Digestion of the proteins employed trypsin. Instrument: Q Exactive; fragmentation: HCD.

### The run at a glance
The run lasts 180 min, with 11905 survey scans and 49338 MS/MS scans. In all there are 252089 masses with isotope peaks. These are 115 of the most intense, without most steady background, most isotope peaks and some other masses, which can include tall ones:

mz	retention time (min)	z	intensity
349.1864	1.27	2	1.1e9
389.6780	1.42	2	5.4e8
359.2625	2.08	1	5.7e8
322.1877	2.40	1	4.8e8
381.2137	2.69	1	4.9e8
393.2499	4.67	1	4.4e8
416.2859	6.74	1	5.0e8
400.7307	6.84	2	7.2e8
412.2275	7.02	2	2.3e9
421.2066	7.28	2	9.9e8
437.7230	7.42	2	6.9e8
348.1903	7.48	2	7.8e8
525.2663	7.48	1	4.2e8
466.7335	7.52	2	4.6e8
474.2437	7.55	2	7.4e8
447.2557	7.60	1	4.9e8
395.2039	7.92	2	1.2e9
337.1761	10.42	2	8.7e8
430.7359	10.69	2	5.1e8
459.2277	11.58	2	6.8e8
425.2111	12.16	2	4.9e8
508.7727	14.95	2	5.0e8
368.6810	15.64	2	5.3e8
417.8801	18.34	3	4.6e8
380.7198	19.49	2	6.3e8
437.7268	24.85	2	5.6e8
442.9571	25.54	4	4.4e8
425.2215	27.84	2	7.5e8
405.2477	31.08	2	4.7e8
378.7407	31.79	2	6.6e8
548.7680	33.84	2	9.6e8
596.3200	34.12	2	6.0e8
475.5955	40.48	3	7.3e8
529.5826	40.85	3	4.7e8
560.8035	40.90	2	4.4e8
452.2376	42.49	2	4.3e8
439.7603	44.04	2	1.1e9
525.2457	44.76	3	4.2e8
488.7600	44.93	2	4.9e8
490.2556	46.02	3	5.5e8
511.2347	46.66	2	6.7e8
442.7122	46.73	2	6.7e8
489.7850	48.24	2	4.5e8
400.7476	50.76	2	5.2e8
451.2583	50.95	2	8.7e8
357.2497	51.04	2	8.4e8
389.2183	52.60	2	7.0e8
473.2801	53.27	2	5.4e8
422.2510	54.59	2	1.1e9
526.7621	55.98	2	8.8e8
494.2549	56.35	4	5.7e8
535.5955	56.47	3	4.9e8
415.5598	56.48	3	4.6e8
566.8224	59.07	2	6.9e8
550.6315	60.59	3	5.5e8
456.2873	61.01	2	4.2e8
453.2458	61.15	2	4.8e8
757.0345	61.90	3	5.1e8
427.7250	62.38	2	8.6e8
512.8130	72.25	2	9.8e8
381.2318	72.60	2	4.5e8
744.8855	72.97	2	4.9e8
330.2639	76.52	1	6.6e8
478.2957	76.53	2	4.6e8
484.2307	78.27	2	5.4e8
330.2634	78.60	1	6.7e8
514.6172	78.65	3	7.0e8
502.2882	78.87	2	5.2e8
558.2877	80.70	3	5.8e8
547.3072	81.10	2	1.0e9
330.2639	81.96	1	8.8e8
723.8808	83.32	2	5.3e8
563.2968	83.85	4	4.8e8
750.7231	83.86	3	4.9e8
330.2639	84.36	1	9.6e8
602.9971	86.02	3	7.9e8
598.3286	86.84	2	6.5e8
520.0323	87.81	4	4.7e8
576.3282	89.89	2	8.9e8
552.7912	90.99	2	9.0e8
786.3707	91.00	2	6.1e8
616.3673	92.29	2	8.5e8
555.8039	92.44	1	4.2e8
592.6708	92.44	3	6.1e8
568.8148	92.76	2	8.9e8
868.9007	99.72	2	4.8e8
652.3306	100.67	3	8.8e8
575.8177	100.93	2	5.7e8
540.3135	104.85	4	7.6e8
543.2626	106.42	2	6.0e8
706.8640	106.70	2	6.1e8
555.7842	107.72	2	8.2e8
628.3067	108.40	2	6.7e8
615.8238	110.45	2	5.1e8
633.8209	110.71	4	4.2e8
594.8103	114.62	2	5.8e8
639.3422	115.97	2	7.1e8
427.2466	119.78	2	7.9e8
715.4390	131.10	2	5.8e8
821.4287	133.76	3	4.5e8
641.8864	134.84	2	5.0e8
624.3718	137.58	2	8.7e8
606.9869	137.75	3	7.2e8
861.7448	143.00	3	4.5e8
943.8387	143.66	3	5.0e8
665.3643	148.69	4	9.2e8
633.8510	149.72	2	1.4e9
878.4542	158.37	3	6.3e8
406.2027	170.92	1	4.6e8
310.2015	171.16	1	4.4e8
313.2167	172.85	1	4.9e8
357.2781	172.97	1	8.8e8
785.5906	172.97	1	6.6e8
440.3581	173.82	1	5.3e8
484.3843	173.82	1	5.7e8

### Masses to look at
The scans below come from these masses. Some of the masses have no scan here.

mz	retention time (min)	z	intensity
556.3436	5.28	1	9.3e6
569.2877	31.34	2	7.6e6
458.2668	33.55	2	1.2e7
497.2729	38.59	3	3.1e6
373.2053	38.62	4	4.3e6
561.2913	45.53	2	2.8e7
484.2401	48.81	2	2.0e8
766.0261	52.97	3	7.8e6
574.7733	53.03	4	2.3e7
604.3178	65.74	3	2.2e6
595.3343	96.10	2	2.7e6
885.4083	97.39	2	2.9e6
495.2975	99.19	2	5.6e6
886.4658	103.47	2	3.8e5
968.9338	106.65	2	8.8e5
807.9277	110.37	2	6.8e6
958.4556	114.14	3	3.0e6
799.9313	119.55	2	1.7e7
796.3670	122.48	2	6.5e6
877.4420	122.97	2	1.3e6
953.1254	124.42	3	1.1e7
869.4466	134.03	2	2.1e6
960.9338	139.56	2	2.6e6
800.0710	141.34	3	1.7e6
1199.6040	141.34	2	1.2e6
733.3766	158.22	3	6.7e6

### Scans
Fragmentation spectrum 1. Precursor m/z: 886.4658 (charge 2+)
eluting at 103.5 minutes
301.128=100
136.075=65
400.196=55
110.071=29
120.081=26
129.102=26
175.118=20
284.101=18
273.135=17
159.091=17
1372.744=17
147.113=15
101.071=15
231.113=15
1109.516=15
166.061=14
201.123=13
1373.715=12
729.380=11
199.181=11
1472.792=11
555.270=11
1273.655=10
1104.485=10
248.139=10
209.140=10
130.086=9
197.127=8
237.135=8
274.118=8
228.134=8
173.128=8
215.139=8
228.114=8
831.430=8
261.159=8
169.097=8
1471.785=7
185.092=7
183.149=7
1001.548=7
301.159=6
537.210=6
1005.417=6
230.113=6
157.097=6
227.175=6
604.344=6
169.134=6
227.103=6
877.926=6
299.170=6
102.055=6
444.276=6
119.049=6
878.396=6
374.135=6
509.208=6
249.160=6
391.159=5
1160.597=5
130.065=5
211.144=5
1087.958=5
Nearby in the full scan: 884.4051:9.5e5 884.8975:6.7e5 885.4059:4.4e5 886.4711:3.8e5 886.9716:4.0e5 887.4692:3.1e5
Proposed peptide: YHVVNSATEAAEVLLR
Probability: 90%
Alternatives: n/a
Fragment assignments:
102.055 → imm(E)
110.071 → imm(H)
136.075 → imm(Y)
175.118 → y1
273.135 → a2
301.128 → b2
400.196 → b3
1001.548 → y9
1273.655 → y12
1372.744 → y13
1471.785 → y14
1472.792 → y14 iso1

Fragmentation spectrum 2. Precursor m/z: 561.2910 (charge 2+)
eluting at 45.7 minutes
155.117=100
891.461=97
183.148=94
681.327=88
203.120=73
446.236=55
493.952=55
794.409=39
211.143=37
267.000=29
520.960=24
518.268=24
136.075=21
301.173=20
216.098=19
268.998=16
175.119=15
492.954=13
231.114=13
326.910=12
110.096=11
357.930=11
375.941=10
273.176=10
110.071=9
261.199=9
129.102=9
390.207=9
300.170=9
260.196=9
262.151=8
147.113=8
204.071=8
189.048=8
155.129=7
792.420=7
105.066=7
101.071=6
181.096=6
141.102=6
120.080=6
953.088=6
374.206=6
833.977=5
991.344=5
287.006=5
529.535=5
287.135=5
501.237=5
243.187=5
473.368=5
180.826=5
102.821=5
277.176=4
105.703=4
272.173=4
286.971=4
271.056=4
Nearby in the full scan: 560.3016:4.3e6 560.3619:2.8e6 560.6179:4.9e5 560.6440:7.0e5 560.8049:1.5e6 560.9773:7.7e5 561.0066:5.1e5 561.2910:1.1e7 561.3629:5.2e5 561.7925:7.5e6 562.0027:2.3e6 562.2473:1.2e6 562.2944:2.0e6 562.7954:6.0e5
Proposed peptide: VMPLYQQSR
Probability: 99%
Alternatives: n/a
Fragment assignments:
101.071 → imm(Q)
136.075 → imm(Y)
175.119 → y1
183.148 → internal PL-CO
203.120 → a2
211.143 → internal PL
216.098 → internal QS
231.114 → b2
262.151 → y2
300.170 → a3
374.206 → internal PLY
390.207 → y3
446.236 → y7++
501.237 → y4-NH3
518.268 → y4
681.327 → y5
794.409 → y6
891.461 → y7

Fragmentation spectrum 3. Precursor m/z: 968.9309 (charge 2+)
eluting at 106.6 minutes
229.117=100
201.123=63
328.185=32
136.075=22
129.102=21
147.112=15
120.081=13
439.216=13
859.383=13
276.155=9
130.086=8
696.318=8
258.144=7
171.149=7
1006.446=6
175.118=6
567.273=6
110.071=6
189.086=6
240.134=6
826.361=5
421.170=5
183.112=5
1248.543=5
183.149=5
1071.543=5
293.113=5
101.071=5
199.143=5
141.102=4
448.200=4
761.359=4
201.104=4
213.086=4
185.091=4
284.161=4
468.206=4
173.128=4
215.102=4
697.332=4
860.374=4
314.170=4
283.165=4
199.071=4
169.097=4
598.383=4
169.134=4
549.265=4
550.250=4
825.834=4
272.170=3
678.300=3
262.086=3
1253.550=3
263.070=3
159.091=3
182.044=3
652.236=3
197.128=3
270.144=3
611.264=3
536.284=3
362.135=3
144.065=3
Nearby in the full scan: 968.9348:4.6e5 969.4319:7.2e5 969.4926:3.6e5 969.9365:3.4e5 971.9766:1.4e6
Proposed peptide: DLVVDM(ox)NQFYEQYEK
Probability: 99%
Alternatives: n/a
Fragment assignments:
101.071 → imm(Q)
120.081 → imm(F)
129.102 → y1-H2O
130.086 → y1-NH3
136.075 → imm(Y)
147.112 → y1
171.149 → internal VV-CO
199.143 → internal VV
201.123 → a2
215.102 → internal VD
229.117 → b2
258.144 → y2-H2O
262.086 → internal M(ox)N
263.070 → internal DM(ox)
276.155 → y2
293.113 → internal YE
314.170 → internal VVD
328.185 → b3
362.135 → internal VDM(ox)
421.170 → internal YEQ
439.216 → y3
549.265 → y4-H2O
550.250 → y4-NH3
567.273 → y4
678.300 → y5-H2O
696.318 → y5
859.383 → y6
1006.446 → y7
1248.543 → y9

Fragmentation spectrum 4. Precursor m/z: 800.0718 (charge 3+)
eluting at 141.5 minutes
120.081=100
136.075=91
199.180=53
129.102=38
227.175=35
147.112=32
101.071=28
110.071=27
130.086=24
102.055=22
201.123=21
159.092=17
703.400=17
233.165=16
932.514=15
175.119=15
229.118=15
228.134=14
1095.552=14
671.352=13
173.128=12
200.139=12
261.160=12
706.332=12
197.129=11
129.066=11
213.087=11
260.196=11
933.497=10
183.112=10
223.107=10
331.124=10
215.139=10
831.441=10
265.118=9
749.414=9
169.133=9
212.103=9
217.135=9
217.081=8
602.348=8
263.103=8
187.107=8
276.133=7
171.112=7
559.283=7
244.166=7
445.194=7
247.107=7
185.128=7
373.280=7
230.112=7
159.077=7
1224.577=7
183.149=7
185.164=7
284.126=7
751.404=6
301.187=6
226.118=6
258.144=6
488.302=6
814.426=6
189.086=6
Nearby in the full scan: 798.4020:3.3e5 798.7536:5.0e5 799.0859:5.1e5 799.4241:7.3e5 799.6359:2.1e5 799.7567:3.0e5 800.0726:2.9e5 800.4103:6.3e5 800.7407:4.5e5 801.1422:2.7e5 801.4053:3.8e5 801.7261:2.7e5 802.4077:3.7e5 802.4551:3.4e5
Proposed peptide: ILLDTDFEQVEYTQTNDLLK
Probability: 99%
Alternatives: n/a
Fragment assignments:
101.071 → imm(Q)
102.055 → imm(E)
120.081 → imm(F)
129.102 → y1-H2O
130.086 → y1-NH3
136.075 → imm(Y)
147.112 → y1
189.086 → internal DT-CO
199.180 → a2
200.139 → internal QV-CO
201.123 → internal LD-CO
212.103 → internal TQ-H2O
217.081 → internal DT
227.175 → b2
228.134 → internal QV
229.118 → internal LD
230.112 → internal TQ
247.107 → internal YT-H2O
260.196 → y2
263.103 → internal DF
265.118 → internal YT
331.124 → internal TND
373.280 → y3
445.194 → internal LDTD
488.302 → y4
602.348 → y5
671.352 → b6
703.400 → y6
814.426 → y7-NH3
831.441 → y7
932.514 → y8
1095.552 → y9

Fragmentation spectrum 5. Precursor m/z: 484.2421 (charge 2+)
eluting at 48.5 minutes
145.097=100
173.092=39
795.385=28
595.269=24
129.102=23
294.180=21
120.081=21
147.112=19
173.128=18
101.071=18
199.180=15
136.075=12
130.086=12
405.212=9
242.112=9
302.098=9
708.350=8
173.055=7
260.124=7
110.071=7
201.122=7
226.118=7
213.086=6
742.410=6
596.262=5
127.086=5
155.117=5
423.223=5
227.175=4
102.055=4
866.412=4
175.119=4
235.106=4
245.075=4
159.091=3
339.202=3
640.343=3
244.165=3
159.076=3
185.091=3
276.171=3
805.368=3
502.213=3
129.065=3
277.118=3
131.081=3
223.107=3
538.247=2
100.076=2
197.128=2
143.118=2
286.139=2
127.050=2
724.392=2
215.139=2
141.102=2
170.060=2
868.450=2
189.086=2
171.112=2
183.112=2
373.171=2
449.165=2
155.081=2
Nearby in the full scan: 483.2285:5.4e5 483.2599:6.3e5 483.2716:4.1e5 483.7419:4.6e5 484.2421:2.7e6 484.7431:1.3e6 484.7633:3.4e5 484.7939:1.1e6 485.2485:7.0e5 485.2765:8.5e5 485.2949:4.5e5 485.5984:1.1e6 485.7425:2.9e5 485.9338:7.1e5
Proposed peptide: TASLGDEFK
Probability: 99%
Alternatives: n/a
Fragment assignments:
102.055 → imm(E)
120.081 → imm(F)
129.102 → y1-H2O
130.086 → y1-NH3
131.081 → internal AS-CO
143.118 → internal LG-CO
145.097 → a2
147.112 → y1
155.081 → b2-H2O
159.076 → internal AS
171.112 → internal LG
173.055 → internal GD
173.092 → b2
173.128 → internal SL-CO
183.112 → internal SL-H2O
201.122 → internal SL
242.112 → b3-H2O
245.075 → internal DE
260.124 → b3
276.171 → y2-H2O
277.118 → internal EF
286.139 → internal LGD
294.180 → y2
302.098 → internal GDE
373.171 → internal SLGD
405.212 → y3-H2O
423.223 → y3
449.165 → internal GDEF
538.247 → y4
595.269 → y5
708.350 → y6
795.385 → y7

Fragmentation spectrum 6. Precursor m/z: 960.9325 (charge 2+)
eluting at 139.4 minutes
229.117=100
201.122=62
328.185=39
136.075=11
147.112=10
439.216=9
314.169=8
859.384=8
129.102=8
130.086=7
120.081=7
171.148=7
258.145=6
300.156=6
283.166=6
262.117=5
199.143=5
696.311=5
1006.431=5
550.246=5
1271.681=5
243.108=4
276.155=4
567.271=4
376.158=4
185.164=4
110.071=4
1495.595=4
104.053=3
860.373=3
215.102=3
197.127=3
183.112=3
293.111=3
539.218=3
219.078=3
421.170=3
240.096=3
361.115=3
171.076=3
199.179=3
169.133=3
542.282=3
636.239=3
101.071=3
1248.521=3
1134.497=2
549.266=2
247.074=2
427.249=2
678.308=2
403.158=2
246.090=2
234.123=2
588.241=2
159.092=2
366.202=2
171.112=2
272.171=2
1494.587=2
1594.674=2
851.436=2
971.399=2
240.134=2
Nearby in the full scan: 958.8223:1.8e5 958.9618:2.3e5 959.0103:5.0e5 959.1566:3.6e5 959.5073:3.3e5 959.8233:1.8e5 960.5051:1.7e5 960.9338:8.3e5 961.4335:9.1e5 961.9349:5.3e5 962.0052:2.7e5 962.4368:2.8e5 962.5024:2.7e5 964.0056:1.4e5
Relative to scan 3, this peptide measures about 16.00 Da lighter. Recurring here: that scan's b3, y1, y2, y3, y4, y5, y6 and y7.
Proposed peptide: DLVVDMNQFYEQYEK
Probability: 99%
Alternatives: n/a
Fragment assignments:
101.071 → imm(Q)
104.053 → imm(M)
120.081 → imm(F)
129.102 → y1-H2O
130.086 → y1-NH3
136.075 → imm(Y)
147.112 → y1
171.148 → internal VV-CO
199.143 → internal VV
201.122 → a2
215.102 → internal VD
219.078 → internal DM-CO
229.117 → b2
243.108 → internal NQ
246.090 → internal MN
247.074 → internal DM
258.145 → y2-H2O
276.155 → y2
293.111 → internal YE
314.169 → internal VVD
328.185 → b3
361.115 → internal DMN
403.158 → internal YEQ-H2O
421.170 → internal YEQ
427.249 → b4
439.216 → y3
542.282 → b5
549.266 → y4-H2O
550.246 → y4-NH3
567.271 → y4
678.308 → y5-H2O
696.311 → y5
859.384 → y6
1006.431 → y7
1134.497 → y8
1494.587 → y11

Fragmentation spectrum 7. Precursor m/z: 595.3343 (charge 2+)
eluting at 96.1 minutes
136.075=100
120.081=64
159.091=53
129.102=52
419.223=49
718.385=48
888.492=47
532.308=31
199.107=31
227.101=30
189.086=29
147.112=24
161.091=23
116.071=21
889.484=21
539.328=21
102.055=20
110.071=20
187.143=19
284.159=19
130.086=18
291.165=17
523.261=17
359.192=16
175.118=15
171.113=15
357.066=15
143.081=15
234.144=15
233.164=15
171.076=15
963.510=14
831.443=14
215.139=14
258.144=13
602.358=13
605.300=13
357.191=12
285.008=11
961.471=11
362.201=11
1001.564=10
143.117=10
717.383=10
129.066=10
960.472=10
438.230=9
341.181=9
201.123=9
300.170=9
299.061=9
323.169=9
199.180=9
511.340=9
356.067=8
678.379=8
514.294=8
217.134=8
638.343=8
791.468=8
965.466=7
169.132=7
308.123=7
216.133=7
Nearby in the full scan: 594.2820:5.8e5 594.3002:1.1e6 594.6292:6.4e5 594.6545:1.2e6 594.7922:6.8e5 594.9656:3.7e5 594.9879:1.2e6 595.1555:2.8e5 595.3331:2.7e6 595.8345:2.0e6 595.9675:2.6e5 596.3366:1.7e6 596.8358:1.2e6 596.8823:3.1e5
Proposed peptide: STIGLWIGAGSK
Probability: 99%
Alternatives: n/a
Fragment assignments:
129.102 → y1-H2O
130.086 → y1-NH3
147.112 → y1
159.091 → imm(W)
161.091 → a2
171.076 → b2-H2O
189.086 → b2
216.133 → y2-H2O
234.144 → y2
258.144 → y6-NH3++
284.159 → b3-H2O
291.165 → y3
341.181 → b4-H2O
357.191 → internal GLW
359.192 → b4
362.201 → y4
419.223 → y5
514.294 → y6-H2O
532.308 → y6
718.385 → y7
888.492 → y9
1001.564 → y10

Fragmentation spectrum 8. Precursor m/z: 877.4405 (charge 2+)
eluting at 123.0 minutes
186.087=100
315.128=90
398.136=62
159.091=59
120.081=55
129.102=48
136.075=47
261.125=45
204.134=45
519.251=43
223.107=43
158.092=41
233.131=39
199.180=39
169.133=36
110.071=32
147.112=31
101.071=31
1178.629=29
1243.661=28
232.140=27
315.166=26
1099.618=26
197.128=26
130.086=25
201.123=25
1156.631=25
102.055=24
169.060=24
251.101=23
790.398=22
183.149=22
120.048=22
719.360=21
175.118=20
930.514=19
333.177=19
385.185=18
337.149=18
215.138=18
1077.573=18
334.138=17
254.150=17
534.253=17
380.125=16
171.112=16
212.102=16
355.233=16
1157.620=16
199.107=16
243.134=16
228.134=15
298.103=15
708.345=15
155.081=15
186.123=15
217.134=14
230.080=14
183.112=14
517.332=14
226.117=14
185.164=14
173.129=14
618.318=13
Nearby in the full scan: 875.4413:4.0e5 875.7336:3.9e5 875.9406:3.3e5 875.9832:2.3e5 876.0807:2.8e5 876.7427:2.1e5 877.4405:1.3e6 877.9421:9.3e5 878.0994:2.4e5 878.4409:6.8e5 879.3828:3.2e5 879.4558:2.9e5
Proposed peptide: SYM(ox)LSGPVLATVWEGK
Probability: 99%
Alternatives: n/a
Fragment assignments:
102.055 → imm(E)
129.102 → y1-H2O
130.086 → y1-NH3
136.075 → imm(Y)
147.112 → y1
159.091 → imm(W)
186.123 → y2-H2O
204.134 → y2
223.107 → a2
251.101 → b2
254.150 → internal GPV
315.166 → y3-H2O
333.177 → y3
334.138 → b3-CH4SO
380.125 → b3-H2O
398.136 → b3
519.251 → y4
534.253 → b5-CH4SO
618.318 → y5
719.360 → y6
790.398 → y7
1099.618 → y10
1156.631 → y11
1243.661 → y12

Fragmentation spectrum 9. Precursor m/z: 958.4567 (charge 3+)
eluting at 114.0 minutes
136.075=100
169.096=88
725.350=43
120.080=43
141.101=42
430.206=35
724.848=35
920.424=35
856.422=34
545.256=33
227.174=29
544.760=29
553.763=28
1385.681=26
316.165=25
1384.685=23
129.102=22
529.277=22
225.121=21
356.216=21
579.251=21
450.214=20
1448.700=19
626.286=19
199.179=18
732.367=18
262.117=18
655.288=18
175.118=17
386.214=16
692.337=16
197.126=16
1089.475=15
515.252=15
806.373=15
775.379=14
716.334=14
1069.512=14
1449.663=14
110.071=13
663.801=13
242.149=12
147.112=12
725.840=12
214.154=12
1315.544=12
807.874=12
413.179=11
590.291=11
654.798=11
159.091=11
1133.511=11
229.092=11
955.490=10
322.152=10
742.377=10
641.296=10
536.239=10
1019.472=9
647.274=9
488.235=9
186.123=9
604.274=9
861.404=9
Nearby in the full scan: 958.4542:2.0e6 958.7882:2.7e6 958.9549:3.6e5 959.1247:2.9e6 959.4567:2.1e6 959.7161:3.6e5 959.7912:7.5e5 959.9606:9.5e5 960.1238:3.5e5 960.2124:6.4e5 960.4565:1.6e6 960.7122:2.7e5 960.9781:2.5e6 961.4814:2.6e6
Proposed peptide: QLLDHAAENNYGVPAFNVNNLEQM(ox)R
Probability: 90%
Alternatives: n/a
Fragment assignments:
110.071 → imm(H)
120.080 → imm(F)
136.075 → imm(Y)
141.101 → internal PA-CO
169.096 → internal PA
175.118 → y1
197.126 → internal VP
199.179 → internal LL-CO
214.154 → a2
225.121 → b2-NH3
227.174 → internal LL
229.092 → internal NN
242.149 → b2
262.117 → internal FN
316.165 → internal PAF
322.152 → y2
386.214 → y3-CH4SO
430.206 → internal PAFN
450.214 → y3
488.235 → b9-NH3++
515.252 → y4-CH4SO
529.277 → internal PAFNV
544.760 → b10-H2O++
545.256 → b10-NH3++
553.763 → b10++
579.251 → y4
590.291 → b5-NH3
626.286 → b11-H2O++
654.798 → b12-H2O++
655.288 → b12-NH3++
663.801 → b12++
692.337 → y5
716.334 → y12-NH3++
724.848 → y12++
725.350 → y12++ iso1
732.367 → b7-NH3
742.377 → y6-CH4SO
806.373 → y6
856.422 → y7-CH4SO
861.404 → b8-NH3
920.424 → y7
955.490 → y8-CH4SO
1089.475 → b10-NH3
1384.685 → y12-CH4SO
1385.681 → y12-CH4SO iso1
1448.700 → y12

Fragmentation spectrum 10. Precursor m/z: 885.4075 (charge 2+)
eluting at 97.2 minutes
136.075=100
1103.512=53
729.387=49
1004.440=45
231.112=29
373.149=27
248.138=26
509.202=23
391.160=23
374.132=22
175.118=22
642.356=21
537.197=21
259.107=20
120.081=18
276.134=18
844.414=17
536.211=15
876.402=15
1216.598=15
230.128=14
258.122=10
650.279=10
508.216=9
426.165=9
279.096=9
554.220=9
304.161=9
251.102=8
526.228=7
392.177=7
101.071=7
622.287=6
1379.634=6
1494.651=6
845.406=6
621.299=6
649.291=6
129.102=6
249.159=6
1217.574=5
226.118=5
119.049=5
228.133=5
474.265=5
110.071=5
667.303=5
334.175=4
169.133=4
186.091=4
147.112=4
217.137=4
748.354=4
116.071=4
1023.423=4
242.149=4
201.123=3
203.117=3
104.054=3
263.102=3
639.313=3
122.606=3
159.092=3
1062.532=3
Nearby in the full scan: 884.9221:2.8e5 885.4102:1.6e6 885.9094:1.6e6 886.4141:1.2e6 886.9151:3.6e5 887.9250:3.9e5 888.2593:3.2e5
Proposed peptide: QFDYIVC(cam)DSPAGIER
Probability: 99%
Alternatives: n/a
Fragment assignments:
101.071 → a1
120.081 → imm(F)
136.075 → imm(Y)
175.118 → y1
226.118 → internal PAG
242.149 → internal AGI
248.138 → a2
251.102 → internal DY-CO
258.122 → b2-H2O
259.107 → b2-NH3
263.102 → internal FD
276.134 → b2
279.096 → internal DY
304.161 → y2
373.149 → b3-H2O
374.132 → b3-NH3
391.160 → b3
426.165 → internal FDY
474.265 → y4
526.228 → a4
536.211 → b4-H2O
537.197 → b4-NH3
554.220 → b4
639.313 → a5
642.356 → y6
649.291 → b5-H2O
650.279 → b5-NH3
667.303 → b5
729.387 → y7
844.414 → y8
876.402 → p-H2O++
1004.440 → y9
1023.423 → b8-H2O
1103.512 → y10
1216.598 → y11

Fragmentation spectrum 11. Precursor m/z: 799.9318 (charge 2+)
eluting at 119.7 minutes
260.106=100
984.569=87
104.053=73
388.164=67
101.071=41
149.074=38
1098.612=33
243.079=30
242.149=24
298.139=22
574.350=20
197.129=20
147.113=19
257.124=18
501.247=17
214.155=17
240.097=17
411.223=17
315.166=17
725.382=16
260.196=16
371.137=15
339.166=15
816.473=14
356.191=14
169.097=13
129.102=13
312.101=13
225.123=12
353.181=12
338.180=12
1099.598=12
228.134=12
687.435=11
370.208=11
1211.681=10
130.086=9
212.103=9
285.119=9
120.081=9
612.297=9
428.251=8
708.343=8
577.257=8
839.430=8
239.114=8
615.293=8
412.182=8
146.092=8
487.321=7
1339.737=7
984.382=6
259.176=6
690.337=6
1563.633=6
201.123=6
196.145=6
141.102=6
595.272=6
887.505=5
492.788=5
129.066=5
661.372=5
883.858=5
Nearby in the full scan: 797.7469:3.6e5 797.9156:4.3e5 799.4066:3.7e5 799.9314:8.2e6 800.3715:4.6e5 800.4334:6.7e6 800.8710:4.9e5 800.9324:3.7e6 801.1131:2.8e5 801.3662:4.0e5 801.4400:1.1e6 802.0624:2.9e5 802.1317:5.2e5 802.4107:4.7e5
Proposed peptide: MQQLNPAEISNLIK
Probability: 99%
Alternatives: n/a
Fragment assignments:
101.071 → imm(Q)
104.053 → imm(M)
129.102 → y1-H2O
130.086 → y1-NH3
141.102 → internal PA-CO
147.113 → y1
169.097 → internal PA
201.123 → internal IS
212.103 → internal NP
214.155 → internal QL-CO
228.134 → internal LN
242.149 → internal QL
243.079 → b2-NH3
257.124 → internal QQ
260.106 → b2
260.196 → y2
298.139 → internal PAE
315.166 → internal ISN
356.191 → internal QLN
370.208 → internal QQL
371.137 → b3-NH3
388.164 → b3
411.223 → internal PAEI
412.182 → internal NPAE
428.251 → internal ISNL
487.321 → y4
492.788 → y9++
501.247 → b4
574.350 → y5
612.297 → internal PAEISN
615.293 → b5
661.372 → y12-H2O++
687.435 → y6
816.473 → y7
887.505 → y8
984.569 → y9
1098.612 → y10
1211.681 → y11
1339.737 → y12

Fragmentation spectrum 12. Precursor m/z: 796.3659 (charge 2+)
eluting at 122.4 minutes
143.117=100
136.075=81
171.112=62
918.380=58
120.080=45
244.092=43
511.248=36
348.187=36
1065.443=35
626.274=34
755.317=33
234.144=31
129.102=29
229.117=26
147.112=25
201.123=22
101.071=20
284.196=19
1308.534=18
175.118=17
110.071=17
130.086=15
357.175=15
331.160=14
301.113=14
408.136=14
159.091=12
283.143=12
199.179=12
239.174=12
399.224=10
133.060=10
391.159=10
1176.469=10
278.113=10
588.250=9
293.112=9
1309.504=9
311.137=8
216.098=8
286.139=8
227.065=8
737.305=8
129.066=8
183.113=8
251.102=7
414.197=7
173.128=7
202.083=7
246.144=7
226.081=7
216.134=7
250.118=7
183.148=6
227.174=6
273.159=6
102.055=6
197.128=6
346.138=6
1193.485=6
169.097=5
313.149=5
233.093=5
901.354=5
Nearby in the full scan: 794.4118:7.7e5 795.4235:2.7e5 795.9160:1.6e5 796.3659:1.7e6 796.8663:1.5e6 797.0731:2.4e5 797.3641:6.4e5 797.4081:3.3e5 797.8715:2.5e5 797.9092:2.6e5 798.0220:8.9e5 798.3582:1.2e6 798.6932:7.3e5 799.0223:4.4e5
Proposed peptide: GLIDQFYEDYNSK
Probability: 99%
Alternatives: n/a
Fragment assignments:
101.071 → imm(Q)
102.055 → imm(E)
120.080 → imm(F)
129.102 → y1-H2O
130.086 → y1-NH3
136.075 → imm(Y)
143.117 → a2
147.112 → y1
171.112 → b2
199.179 → internal LI-CO
201.123 → internal ID-CO
202.083 → internal NS
216.098 → internal DQ-CO
216.134 → y2-H2O
227.174 → internal LI
229.117 → internal ID
234.144 → y2
244.092 → internal DQ
250.118 → internal YN-CO
278.113 → internal YN
283.143 → internal FY-CO
284.196 → b3
293.112 → internal YE
311.137 → internal FY
331.160 → y3-NH3
348.187 → y3
357.175 → internal IDQ
391.159 → internal DQF
399.224 → b4
408.136 → internal YED
511.248 → y4
588.250 → y9-H2O++
626.274 → y5
737.305 → y6-H2O
755.317 → y6
901.354 → y7-NH3
918.380 → y7
1065.443 → y8
1176.469 → y9-NH3
1308.534 → y10

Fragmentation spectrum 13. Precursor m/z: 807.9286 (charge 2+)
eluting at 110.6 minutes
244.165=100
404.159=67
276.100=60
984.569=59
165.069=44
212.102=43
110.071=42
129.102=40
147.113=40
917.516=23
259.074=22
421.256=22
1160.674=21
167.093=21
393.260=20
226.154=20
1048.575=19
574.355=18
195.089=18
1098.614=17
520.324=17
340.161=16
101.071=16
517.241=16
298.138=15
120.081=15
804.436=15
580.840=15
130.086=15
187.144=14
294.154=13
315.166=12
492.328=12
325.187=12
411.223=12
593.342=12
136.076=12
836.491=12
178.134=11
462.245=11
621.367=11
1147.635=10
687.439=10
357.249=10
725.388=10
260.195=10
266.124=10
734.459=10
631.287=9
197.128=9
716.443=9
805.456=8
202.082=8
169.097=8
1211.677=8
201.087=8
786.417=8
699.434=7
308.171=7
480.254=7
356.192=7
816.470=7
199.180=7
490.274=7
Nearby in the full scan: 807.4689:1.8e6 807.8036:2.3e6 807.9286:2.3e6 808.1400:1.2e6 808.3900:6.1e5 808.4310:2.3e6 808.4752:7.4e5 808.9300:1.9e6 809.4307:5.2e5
Compared with scan 11, the neutral mass is about 15.99 Da heavier. Shared peaks include scan 11's y1, y2, y5, y6, y9 and y10. Shifted by that mass: that scan's b2 to 276.100, b3 to 404.159, b4 to 517.241, b5 to 631.287.
Proposed peptide: M(ox)QQLNPAEISNLIK
Probability: 99%
Alternatives: n/a
Fragment assignments:
101.071 → imm(Q)
129.102 → y1-H2O
130.086 → y1-NH3
147.113 → y1
212.102 → b2-CH4SO
259.074 → b2-NH3
260.195 → y2
276.100 → b2
298.138 → internal PAE
315.166 → internal ISN
325.187 → internal LNP
340.161 → b3-CH4SO
356.192 → internal QLN
404.159 → b3
411.223 → internal PAEI
517.241 → b4
574.355 → y5
631.287 → b5
687.439 → y6
984.569 → y9
1098.614 → y10

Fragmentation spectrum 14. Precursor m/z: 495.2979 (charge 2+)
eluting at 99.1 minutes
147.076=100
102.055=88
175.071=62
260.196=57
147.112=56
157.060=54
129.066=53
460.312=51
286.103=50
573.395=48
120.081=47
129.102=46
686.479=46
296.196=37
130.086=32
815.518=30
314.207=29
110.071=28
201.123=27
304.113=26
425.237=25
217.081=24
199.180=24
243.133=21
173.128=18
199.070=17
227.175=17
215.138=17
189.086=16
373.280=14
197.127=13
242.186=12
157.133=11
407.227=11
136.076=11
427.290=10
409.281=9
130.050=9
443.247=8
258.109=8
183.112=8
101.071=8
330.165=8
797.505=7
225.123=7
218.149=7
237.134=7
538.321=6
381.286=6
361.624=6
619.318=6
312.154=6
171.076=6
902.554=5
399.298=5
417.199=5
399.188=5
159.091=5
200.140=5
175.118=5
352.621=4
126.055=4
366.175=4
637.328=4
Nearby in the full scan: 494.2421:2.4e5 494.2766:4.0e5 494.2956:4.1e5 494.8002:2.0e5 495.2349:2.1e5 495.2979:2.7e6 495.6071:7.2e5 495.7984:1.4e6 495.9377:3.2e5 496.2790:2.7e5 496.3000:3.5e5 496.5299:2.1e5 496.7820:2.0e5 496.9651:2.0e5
Proposed peptide: SSELLSILK
Probability: 99%
Alternatives: n/a
Fragment assignments:
102.055 → imm(E)
129.102 → y1-H2O
130.086 → y1-NH3
147.076 → a2
147.112 → y1
157.060 → b2-H2O
173.128 → internal LS-CO
175.071 → b2
183.112 → internal LS-H2O
189.086 → internal SE-CO
199.070 → internal SE-H2O
199.180 → internal LL-CO
201.123 → internal LS
215.138 → internal EL-CO
217.081 → internal SE
225.123 → internal EL-H2O
227.175 → internal LL
242.186 → y2-H2O
243.133 → internal EL
260.196 → y2
286.103 → b3-H2O
296.196 → internal LLS-H2O
304.113 → b3
312.154 → internal SEL-H2O
314.207 → internal LLS
330.165 → internal SEL
373.280 → y3
399.188 → b4-H2O
417.199 → b4
427.290 → internal LLSI
443.247 → internal SELL
460.312 → y4
573.395 → y5
686.479 → y6
797.505 → y7-H2O
815.518 → y7
902.554 → y8

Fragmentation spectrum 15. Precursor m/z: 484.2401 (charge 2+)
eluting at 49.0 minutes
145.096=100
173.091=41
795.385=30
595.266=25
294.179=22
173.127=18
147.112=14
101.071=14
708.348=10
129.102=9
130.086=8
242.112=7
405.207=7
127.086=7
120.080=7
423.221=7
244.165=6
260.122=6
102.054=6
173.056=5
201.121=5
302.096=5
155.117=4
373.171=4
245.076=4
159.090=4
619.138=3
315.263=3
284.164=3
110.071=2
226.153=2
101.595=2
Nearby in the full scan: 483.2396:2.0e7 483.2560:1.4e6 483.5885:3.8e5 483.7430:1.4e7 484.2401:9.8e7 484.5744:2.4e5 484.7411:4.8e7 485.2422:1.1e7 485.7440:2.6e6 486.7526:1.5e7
The same precursor as scan 5. Shared peaks include scan 5's b2, b3, y1, y2, y3, y5, y6 and y7.
Proposed peptide: TASLGDEFK
Probability: 99%
Alternatives: n/a
Fragment assignments:
102.054 → imm(E)
120.080 → imm(F)
129.102 → y1-H2O
130.086 → y1-NH3
145.096 → a2
147.112 → y1
173.056 → internal GD
173.091 → b2
173.127 → internal SL-CO
201.121 → internal SL
242.112 → b3-H2O
245.076 → internal DE
260.122 → b3
294.179 → y2
302.096 → internal GDE
373.171 → internal SLGD
405.207 → y3-H2O
423.221 → y3
595.266 → y5
708.348 → y6
795.385 → y7

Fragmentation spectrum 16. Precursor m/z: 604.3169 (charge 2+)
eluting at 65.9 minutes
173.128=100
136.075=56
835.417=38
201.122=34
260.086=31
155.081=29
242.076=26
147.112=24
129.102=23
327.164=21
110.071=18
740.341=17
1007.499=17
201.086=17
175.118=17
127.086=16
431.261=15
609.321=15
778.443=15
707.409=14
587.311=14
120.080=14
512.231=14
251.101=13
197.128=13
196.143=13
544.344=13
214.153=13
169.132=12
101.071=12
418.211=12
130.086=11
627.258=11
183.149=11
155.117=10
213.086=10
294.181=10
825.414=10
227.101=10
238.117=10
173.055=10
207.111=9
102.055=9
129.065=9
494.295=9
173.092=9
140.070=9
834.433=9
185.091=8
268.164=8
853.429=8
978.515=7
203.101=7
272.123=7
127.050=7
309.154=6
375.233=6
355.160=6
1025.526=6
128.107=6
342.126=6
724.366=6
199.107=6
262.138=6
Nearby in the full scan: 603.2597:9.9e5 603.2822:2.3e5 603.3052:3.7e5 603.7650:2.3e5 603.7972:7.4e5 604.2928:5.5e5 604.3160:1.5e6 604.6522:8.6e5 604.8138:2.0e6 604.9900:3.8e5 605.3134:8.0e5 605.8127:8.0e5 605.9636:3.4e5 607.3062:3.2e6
Proposed peptide: no peptide assigned

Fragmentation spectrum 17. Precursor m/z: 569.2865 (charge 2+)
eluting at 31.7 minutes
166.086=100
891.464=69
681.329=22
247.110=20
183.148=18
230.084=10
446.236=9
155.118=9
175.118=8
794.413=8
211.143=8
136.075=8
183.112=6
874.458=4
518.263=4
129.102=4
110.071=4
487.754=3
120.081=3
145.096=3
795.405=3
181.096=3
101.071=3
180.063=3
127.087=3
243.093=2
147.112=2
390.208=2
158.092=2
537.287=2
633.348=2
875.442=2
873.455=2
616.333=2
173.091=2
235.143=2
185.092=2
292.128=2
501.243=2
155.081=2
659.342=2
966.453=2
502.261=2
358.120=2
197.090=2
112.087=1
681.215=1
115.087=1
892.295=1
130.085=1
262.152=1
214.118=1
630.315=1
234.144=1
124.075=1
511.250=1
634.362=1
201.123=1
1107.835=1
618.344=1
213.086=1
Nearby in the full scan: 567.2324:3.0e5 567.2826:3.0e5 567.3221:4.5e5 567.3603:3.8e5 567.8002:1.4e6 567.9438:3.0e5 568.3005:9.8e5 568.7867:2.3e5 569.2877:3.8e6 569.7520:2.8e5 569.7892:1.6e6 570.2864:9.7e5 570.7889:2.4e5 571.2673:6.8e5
Relative to scan 2, the neutral mass is about 15.99 Da heavier. The peaks in common include that scan's y1, y2, y3, y4, y5, y6, y7 and y7++. Shifted by that mass: scan 2's b2 to 247.110.
Proposed peptide: VM(ox)PLYQQSR
Probability: 99%
Alternatives: n/a
Fragment assignments:
101.071 → imm(Q)
112.087 → imm(R-NH3)
136.075 → imm(Y)
158.092 → y1-NH3
175.118 → y1
183.112 → b2-CH4SO
183.148 → internal PL-CO
211.143 → internal PL
247.110 → b2
262.152 → y2
292.128 → internal YQ
390.208 → y3
446.236 → y7++
501.243 → y4-NH3
502.261 → internal PLYQ
518.263 → y4
537.287 → p-CH4SO++
681.329 → y5
794.413 → y6
873.455 → y7-H2O
891.464 → y7

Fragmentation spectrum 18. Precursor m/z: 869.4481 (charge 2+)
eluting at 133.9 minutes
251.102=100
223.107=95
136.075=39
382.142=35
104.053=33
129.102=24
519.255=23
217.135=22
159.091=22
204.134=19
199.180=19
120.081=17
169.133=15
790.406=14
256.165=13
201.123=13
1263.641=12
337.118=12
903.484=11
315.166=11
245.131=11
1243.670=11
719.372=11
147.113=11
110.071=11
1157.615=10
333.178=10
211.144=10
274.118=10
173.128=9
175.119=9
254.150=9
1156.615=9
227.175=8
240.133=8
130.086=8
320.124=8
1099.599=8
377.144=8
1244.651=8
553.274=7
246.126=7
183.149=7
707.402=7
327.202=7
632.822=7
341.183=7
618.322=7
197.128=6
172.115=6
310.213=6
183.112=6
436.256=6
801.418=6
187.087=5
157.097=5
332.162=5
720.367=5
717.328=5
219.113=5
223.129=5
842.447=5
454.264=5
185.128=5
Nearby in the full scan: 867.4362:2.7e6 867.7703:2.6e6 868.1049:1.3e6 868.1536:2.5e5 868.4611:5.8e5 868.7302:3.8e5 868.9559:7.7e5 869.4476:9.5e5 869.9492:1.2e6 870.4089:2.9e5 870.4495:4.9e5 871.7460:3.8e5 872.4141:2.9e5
Relative to scan 8, the neutral mass is about 15.98 Da lighter. Recurring here: scan 8's y3, y4, y5, y6, y7, y10, y11 and y12. Moved by the same mass: scan 8's b3 to 382.142.
Proposed peptide: SYMLSGPVLATVWEGK
Probability: 99%
Alternatives: n/a
Fragment assignments:
104.053 → imm(M)
129.102 → y1-H2O
130.086 → y1-NH3
136.075 → imm(Y)
147.113 → y1
159.091 → imm(W)
169.133 → internal PV-CO
173.128 → internal LS-CO
183.112 → internal LS-H2O
185.128 → internal LA
197.128 → internal PV
201.123 → internal LS
204.134 → y2
217.135 → internal ML-CO
223.107 → a2
245.131 → internal ML
251.102 → b2
254.150 → internal GPV
310.213 → internal PVL
315.166 → y3-H2O
332.162 → internal MLS
333.178 → y3
341.183 → internal SGPV
382.142 → b3
519.255 → y4
618.322 → y5
719.372 → y6
790.406 → y7
903.484 → y8
1099.599 → y10
1156.615 → y11
1157.615 → y11 iso1
1243.670 → y12

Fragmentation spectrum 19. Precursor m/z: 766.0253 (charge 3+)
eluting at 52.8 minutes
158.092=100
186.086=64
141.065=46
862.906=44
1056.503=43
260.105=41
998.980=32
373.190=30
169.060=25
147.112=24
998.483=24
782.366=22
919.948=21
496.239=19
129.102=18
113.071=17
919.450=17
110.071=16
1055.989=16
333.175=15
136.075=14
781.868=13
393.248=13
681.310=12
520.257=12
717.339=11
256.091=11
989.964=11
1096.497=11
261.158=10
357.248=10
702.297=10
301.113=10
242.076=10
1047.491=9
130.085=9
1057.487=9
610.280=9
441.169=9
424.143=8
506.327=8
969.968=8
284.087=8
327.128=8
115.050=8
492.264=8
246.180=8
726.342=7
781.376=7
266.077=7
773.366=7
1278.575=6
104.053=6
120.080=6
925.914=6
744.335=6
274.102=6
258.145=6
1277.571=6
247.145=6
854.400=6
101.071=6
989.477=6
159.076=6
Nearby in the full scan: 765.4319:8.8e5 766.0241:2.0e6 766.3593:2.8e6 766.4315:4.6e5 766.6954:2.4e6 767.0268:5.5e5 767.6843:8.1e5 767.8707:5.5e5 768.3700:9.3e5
Proposed peptide: NADGTIYQRPFGGHTANYGEK
Probability: 99%
Alternatives: n/a
Fragment assignments:
101.071 → imm(Q)
110.071 → imm(H)
115.050 → internal GG
120.080 → imm(F)
129.102 → y1-H2O
130.085 → y1-NH3
136.075 → imm(Y)
141.065 → internal GT-H2O
147.112 → y1
158.092 → a2
159.076 → internal GT
169.060 → b2-NH3
186.086 → b2
256.091 → internal DGT-H2O
258.145 → y2-H2O
274.102 → internal DGT
284.087 → b3-NH3
301.113 → b3
333.175 → y3
441.169 → b5-H2O
496.239 → y4
610.280 → y5
681.310 → y6
717.339 → y13++
781.376 → y14++
782.366 → y7
854.400 → y15-NH3++
862.906 → y15++
919.450 → y16++
919.948 → y16++ iso1
969.968 → y17++
989.477 → y18-H2O++
989.964 → y18-NH3++
998.483 → y18++
998.980 → y18++ iso1
1047.491 → y19-NH3++
1055.989 → y19++
1277.571 → y12
1278.575 → y12 iso1

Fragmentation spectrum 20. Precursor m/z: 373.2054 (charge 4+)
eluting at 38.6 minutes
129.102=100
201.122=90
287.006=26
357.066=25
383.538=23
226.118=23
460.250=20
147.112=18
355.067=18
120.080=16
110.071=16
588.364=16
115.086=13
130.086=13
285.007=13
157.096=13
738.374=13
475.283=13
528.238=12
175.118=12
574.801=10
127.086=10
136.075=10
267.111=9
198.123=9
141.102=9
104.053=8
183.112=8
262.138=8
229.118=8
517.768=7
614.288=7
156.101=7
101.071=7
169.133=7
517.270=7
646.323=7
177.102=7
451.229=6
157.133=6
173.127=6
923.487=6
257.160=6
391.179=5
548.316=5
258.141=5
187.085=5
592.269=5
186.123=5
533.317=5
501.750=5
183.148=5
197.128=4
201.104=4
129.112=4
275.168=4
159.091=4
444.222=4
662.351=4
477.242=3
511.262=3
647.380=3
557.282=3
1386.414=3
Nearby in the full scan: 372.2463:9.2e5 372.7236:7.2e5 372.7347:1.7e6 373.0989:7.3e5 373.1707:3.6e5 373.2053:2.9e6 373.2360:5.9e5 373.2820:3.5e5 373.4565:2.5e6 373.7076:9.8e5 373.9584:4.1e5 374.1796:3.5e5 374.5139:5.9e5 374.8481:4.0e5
Proposed peptide: IDIPQGKPIHEDK
Probability: 99%
Alternatives: n/a
Fragment assignments:
101.071 → imm(Q)
110.071 → imm(H)
129.102 → y1-H2O
130.086 → y1-NH3
147.112 → y1
187.085 → y3-H2O++
201.122 → a2
229.118 → b2
262.138 → y2
383.538 → y10+++
391.179 → y3
477.242 → internal PIHE
517.270 → y9-H2O++
517.768 → y9-NH3++
528.238 → y4
574.801 → y10++
592.269 → internal PIHED
738.374 → y6
923.487 → y8

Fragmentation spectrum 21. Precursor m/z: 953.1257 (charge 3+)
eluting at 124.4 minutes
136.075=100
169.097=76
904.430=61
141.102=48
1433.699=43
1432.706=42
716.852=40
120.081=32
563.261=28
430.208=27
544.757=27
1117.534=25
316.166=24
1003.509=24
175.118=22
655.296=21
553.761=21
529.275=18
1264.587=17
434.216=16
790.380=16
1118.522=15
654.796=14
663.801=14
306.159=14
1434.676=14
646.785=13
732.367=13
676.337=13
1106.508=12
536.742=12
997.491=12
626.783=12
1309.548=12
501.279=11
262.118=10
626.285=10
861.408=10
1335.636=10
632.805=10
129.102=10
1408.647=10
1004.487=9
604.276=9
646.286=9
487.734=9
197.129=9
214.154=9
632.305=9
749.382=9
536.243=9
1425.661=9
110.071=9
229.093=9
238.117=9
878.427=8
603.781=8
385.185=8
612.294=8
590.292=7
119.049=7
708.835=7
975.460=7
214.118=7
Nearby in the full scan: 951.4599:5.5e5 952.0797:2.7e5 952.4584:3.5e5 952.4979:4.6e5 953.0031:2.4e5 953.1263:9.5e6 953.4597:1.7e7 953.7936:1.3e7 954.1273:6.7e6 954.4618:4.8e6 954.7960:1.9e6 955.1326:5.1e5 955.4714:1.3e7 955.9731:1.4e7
Compared with scan 9, this peptide measures about 15.99 Da lighter. Recurring here: that scan's b10++, b12++ and y1. Shifted by that mass: scan 9's y2 to 306.159, y3 to 434.216, y4 to 563.261, y5 to 676.337, y6 to 790.380.
Proposed peptide: QLLDHAAENNYGVPAFNVNNLEQMR
Probability: 99%
Alternatives: n/a
Fragment assignments:
110.071 → imm(H)
120.081 → imm(F)
136.075 → imm(Y)
141.102 → internal PA-CO
169.097 → internal PA
175.118 → y1
197.129 → internal VP
214.118 → internal NV
214.154 → a2
229.093 → internal NN
262.118 → internal FN
306.159 → y2
316.166 → internal PAF
430.208 → internal PAFN
434.216 → y3
487.734 → b9-H2O++
529.275 → internal PAFNV
544.757 → b10-H2O++
553.761 → b10++
563.261 → y4
590.292 → b5-NH3
626.285 → b11-H2O++
626.783 → b11-NH3++
632.805 → y10++
654.796 → b12-H2O++
655.296 → b12-NH3++
663.801 → b12++
676.337 → y5
716.852 → y12++
732.367 → b7-NH3
749.382 → b7
790.380 → y6
861.408 → b8-NH3
878.427 → b8
904.430 → y7
975.460 → b9-NH3
1003.509 → y8
1106.508 → b10
1117.534 → y9
1264.587 → y10
1309.548 → b12-NH3
1335.636 → y11
1408.647 → b13-NH3
1425.661 → b13
1432.706 → y12
1433.699 → y12 iso1

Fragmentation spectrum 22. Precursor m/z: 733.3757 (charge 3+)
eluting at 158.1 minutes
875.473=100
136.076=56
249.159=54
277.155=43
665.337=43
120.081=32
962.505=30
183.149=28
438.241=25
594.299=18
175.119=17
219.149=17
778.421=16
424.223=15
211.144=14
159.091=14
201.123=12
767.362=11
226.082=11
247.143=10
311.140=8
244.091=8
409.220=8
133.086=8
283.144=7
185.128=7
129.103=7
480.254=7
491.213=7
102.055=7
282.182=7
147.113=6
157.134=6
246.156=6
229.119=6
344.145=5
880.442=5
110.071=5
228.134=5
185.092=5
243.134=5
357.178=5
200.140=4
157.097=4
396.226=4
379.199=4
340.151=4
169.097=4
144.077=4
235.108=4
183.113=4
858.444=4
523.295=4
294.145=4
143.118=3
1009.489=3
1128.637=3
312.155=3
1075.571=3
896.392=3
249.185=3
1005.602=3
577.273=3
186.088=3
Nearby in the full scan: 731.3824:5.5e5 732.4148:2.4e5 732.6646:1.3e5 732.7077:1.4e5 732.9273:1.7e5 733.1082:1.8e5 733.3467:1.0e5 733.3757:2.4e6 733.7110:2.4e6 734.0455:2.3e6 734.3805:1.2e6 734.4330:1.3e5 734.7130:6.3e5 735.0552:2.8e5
Proposed peptide: IYFVQ(deam)DIENLSPLANAYAR
Probability: 95%
Alternatives: n/a
Fragment assignments:
102.055 → imm(E)
120.081 → imm(F)
136.076 → imm(Y)
157.097 → internal SP-CO
157.134 → internal LA-CO
175.119 → y1
183.113 → internal LS-H2O
183.149 → internal PL-CO
185.092 → internal SP
185.128 → internal LA
186.088 → internal AN
200.140 → internal NL-CO
201.123 → internal LS
211.144 → internal PL
219.149 → internal FV-CO
226.082 → internal EN-H2O
228.134 → internal NL
229.119 → internal VQ(deam)
235.108 → internal AY
243.134 → internal IE
244.091 → internal EN
246.156 → y2
247.143 → internal FV
249.159 → a2
277.155 → b2
282.182 → internal PLA
283.144 → internal YF-CO
311.140 → internal YF
344.145 → internal VQ(deam)D
357.178 → internal IEN
396.226 → a3
409.220 → y3
424.223 → b3
438.241 → y8++
480.254 → y4
491.213 → internal FVQ(deam)D
523.295 → b4
577.273 → y5-NH3
594.299 → y5
665.337 → y6
767.362 → b6
778.421 → y7
858.444 → y8-NH3
875.473 → y8
880.442 → b7
962.505 → y9
1009.489 → b8

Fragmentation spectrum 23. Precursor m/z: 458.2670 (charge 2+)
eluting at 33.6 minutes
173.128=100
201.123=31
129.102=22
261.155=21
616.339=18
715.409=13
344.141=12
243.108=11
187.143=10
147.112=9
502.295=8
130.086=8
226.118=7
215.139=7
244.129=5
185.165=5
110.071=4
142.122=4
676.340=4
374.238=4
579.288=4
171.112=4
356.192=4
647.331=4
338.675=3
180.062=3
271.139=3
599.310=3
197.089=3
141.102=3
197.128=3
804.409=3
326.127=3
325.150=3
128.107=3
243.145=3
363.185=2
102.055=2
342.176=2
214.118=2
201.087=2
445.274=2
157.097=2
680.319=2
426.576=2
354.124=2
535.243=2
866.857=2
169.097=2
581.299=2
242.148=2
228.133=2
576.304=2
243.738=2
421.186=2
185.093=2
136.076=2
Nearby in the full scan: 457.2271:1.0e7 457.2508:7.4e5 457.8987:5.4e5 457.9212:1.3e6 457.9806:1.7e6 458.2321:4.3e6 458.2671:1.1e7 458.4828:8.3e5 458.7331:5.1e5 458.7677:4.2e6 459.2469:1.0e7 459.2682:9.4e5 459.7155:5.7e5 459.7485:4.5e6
Proposed peptide: unidentified

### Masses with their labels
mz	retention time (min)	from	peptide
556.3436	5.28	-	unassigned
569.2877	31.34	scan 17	VM(ox)PLYQQSR
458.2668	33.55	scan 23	unassigned
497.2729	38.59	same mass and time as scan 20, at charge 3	IDIPQGKPIHEDK
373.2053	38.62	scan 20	IDIPQGKPIHEDK
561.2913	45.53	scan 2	VMPLYQQSR
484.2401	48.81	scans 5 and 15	TASLGDEFK
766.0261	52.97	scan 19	NADGTIYQRPFGGHTANYGEK
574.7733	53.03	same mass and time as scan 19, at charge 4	NADGTIYQRPFGGHTANYGEK
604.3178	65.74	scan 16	unassigned
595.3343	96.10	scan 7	STIGLWIGAGSK
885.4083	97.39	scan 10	QFDYIVC(cam)DSPAGIER
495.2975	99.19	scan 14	SSELLSILK
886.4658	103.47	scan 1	YHVVNSATEAAEVLLR
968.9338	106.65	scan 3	DLVVDM(ox)NQFYEQYEK
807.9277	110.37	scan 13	M(ox)QQLNPAEISNLIK
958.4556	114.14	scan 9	QLLDHAAENNYGVPAFNVNNLEQM(ox)R
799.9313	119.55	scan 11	MQQLNPAEISNLIK
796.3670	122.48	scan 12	GLIDQFYEDYNSK
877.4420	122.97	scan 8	SYM(ox)LSGPVLATVWEGK
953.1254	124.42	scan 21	QLLDHAAENNYGVPAFNVNNLEQMR
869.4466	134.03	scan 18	SYMLSGPVLATVWEGK
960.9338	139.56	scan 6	DLVVDMNQFYEQYEK
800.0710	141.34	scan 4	ILLDTDFEQVEYTQTNDLLK
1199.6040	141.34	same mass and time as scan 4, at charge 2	ILLDTDFEQVEYTQTNDLLK
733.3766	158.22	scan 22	IYFVQ(deam)DIENLSPLANAYAR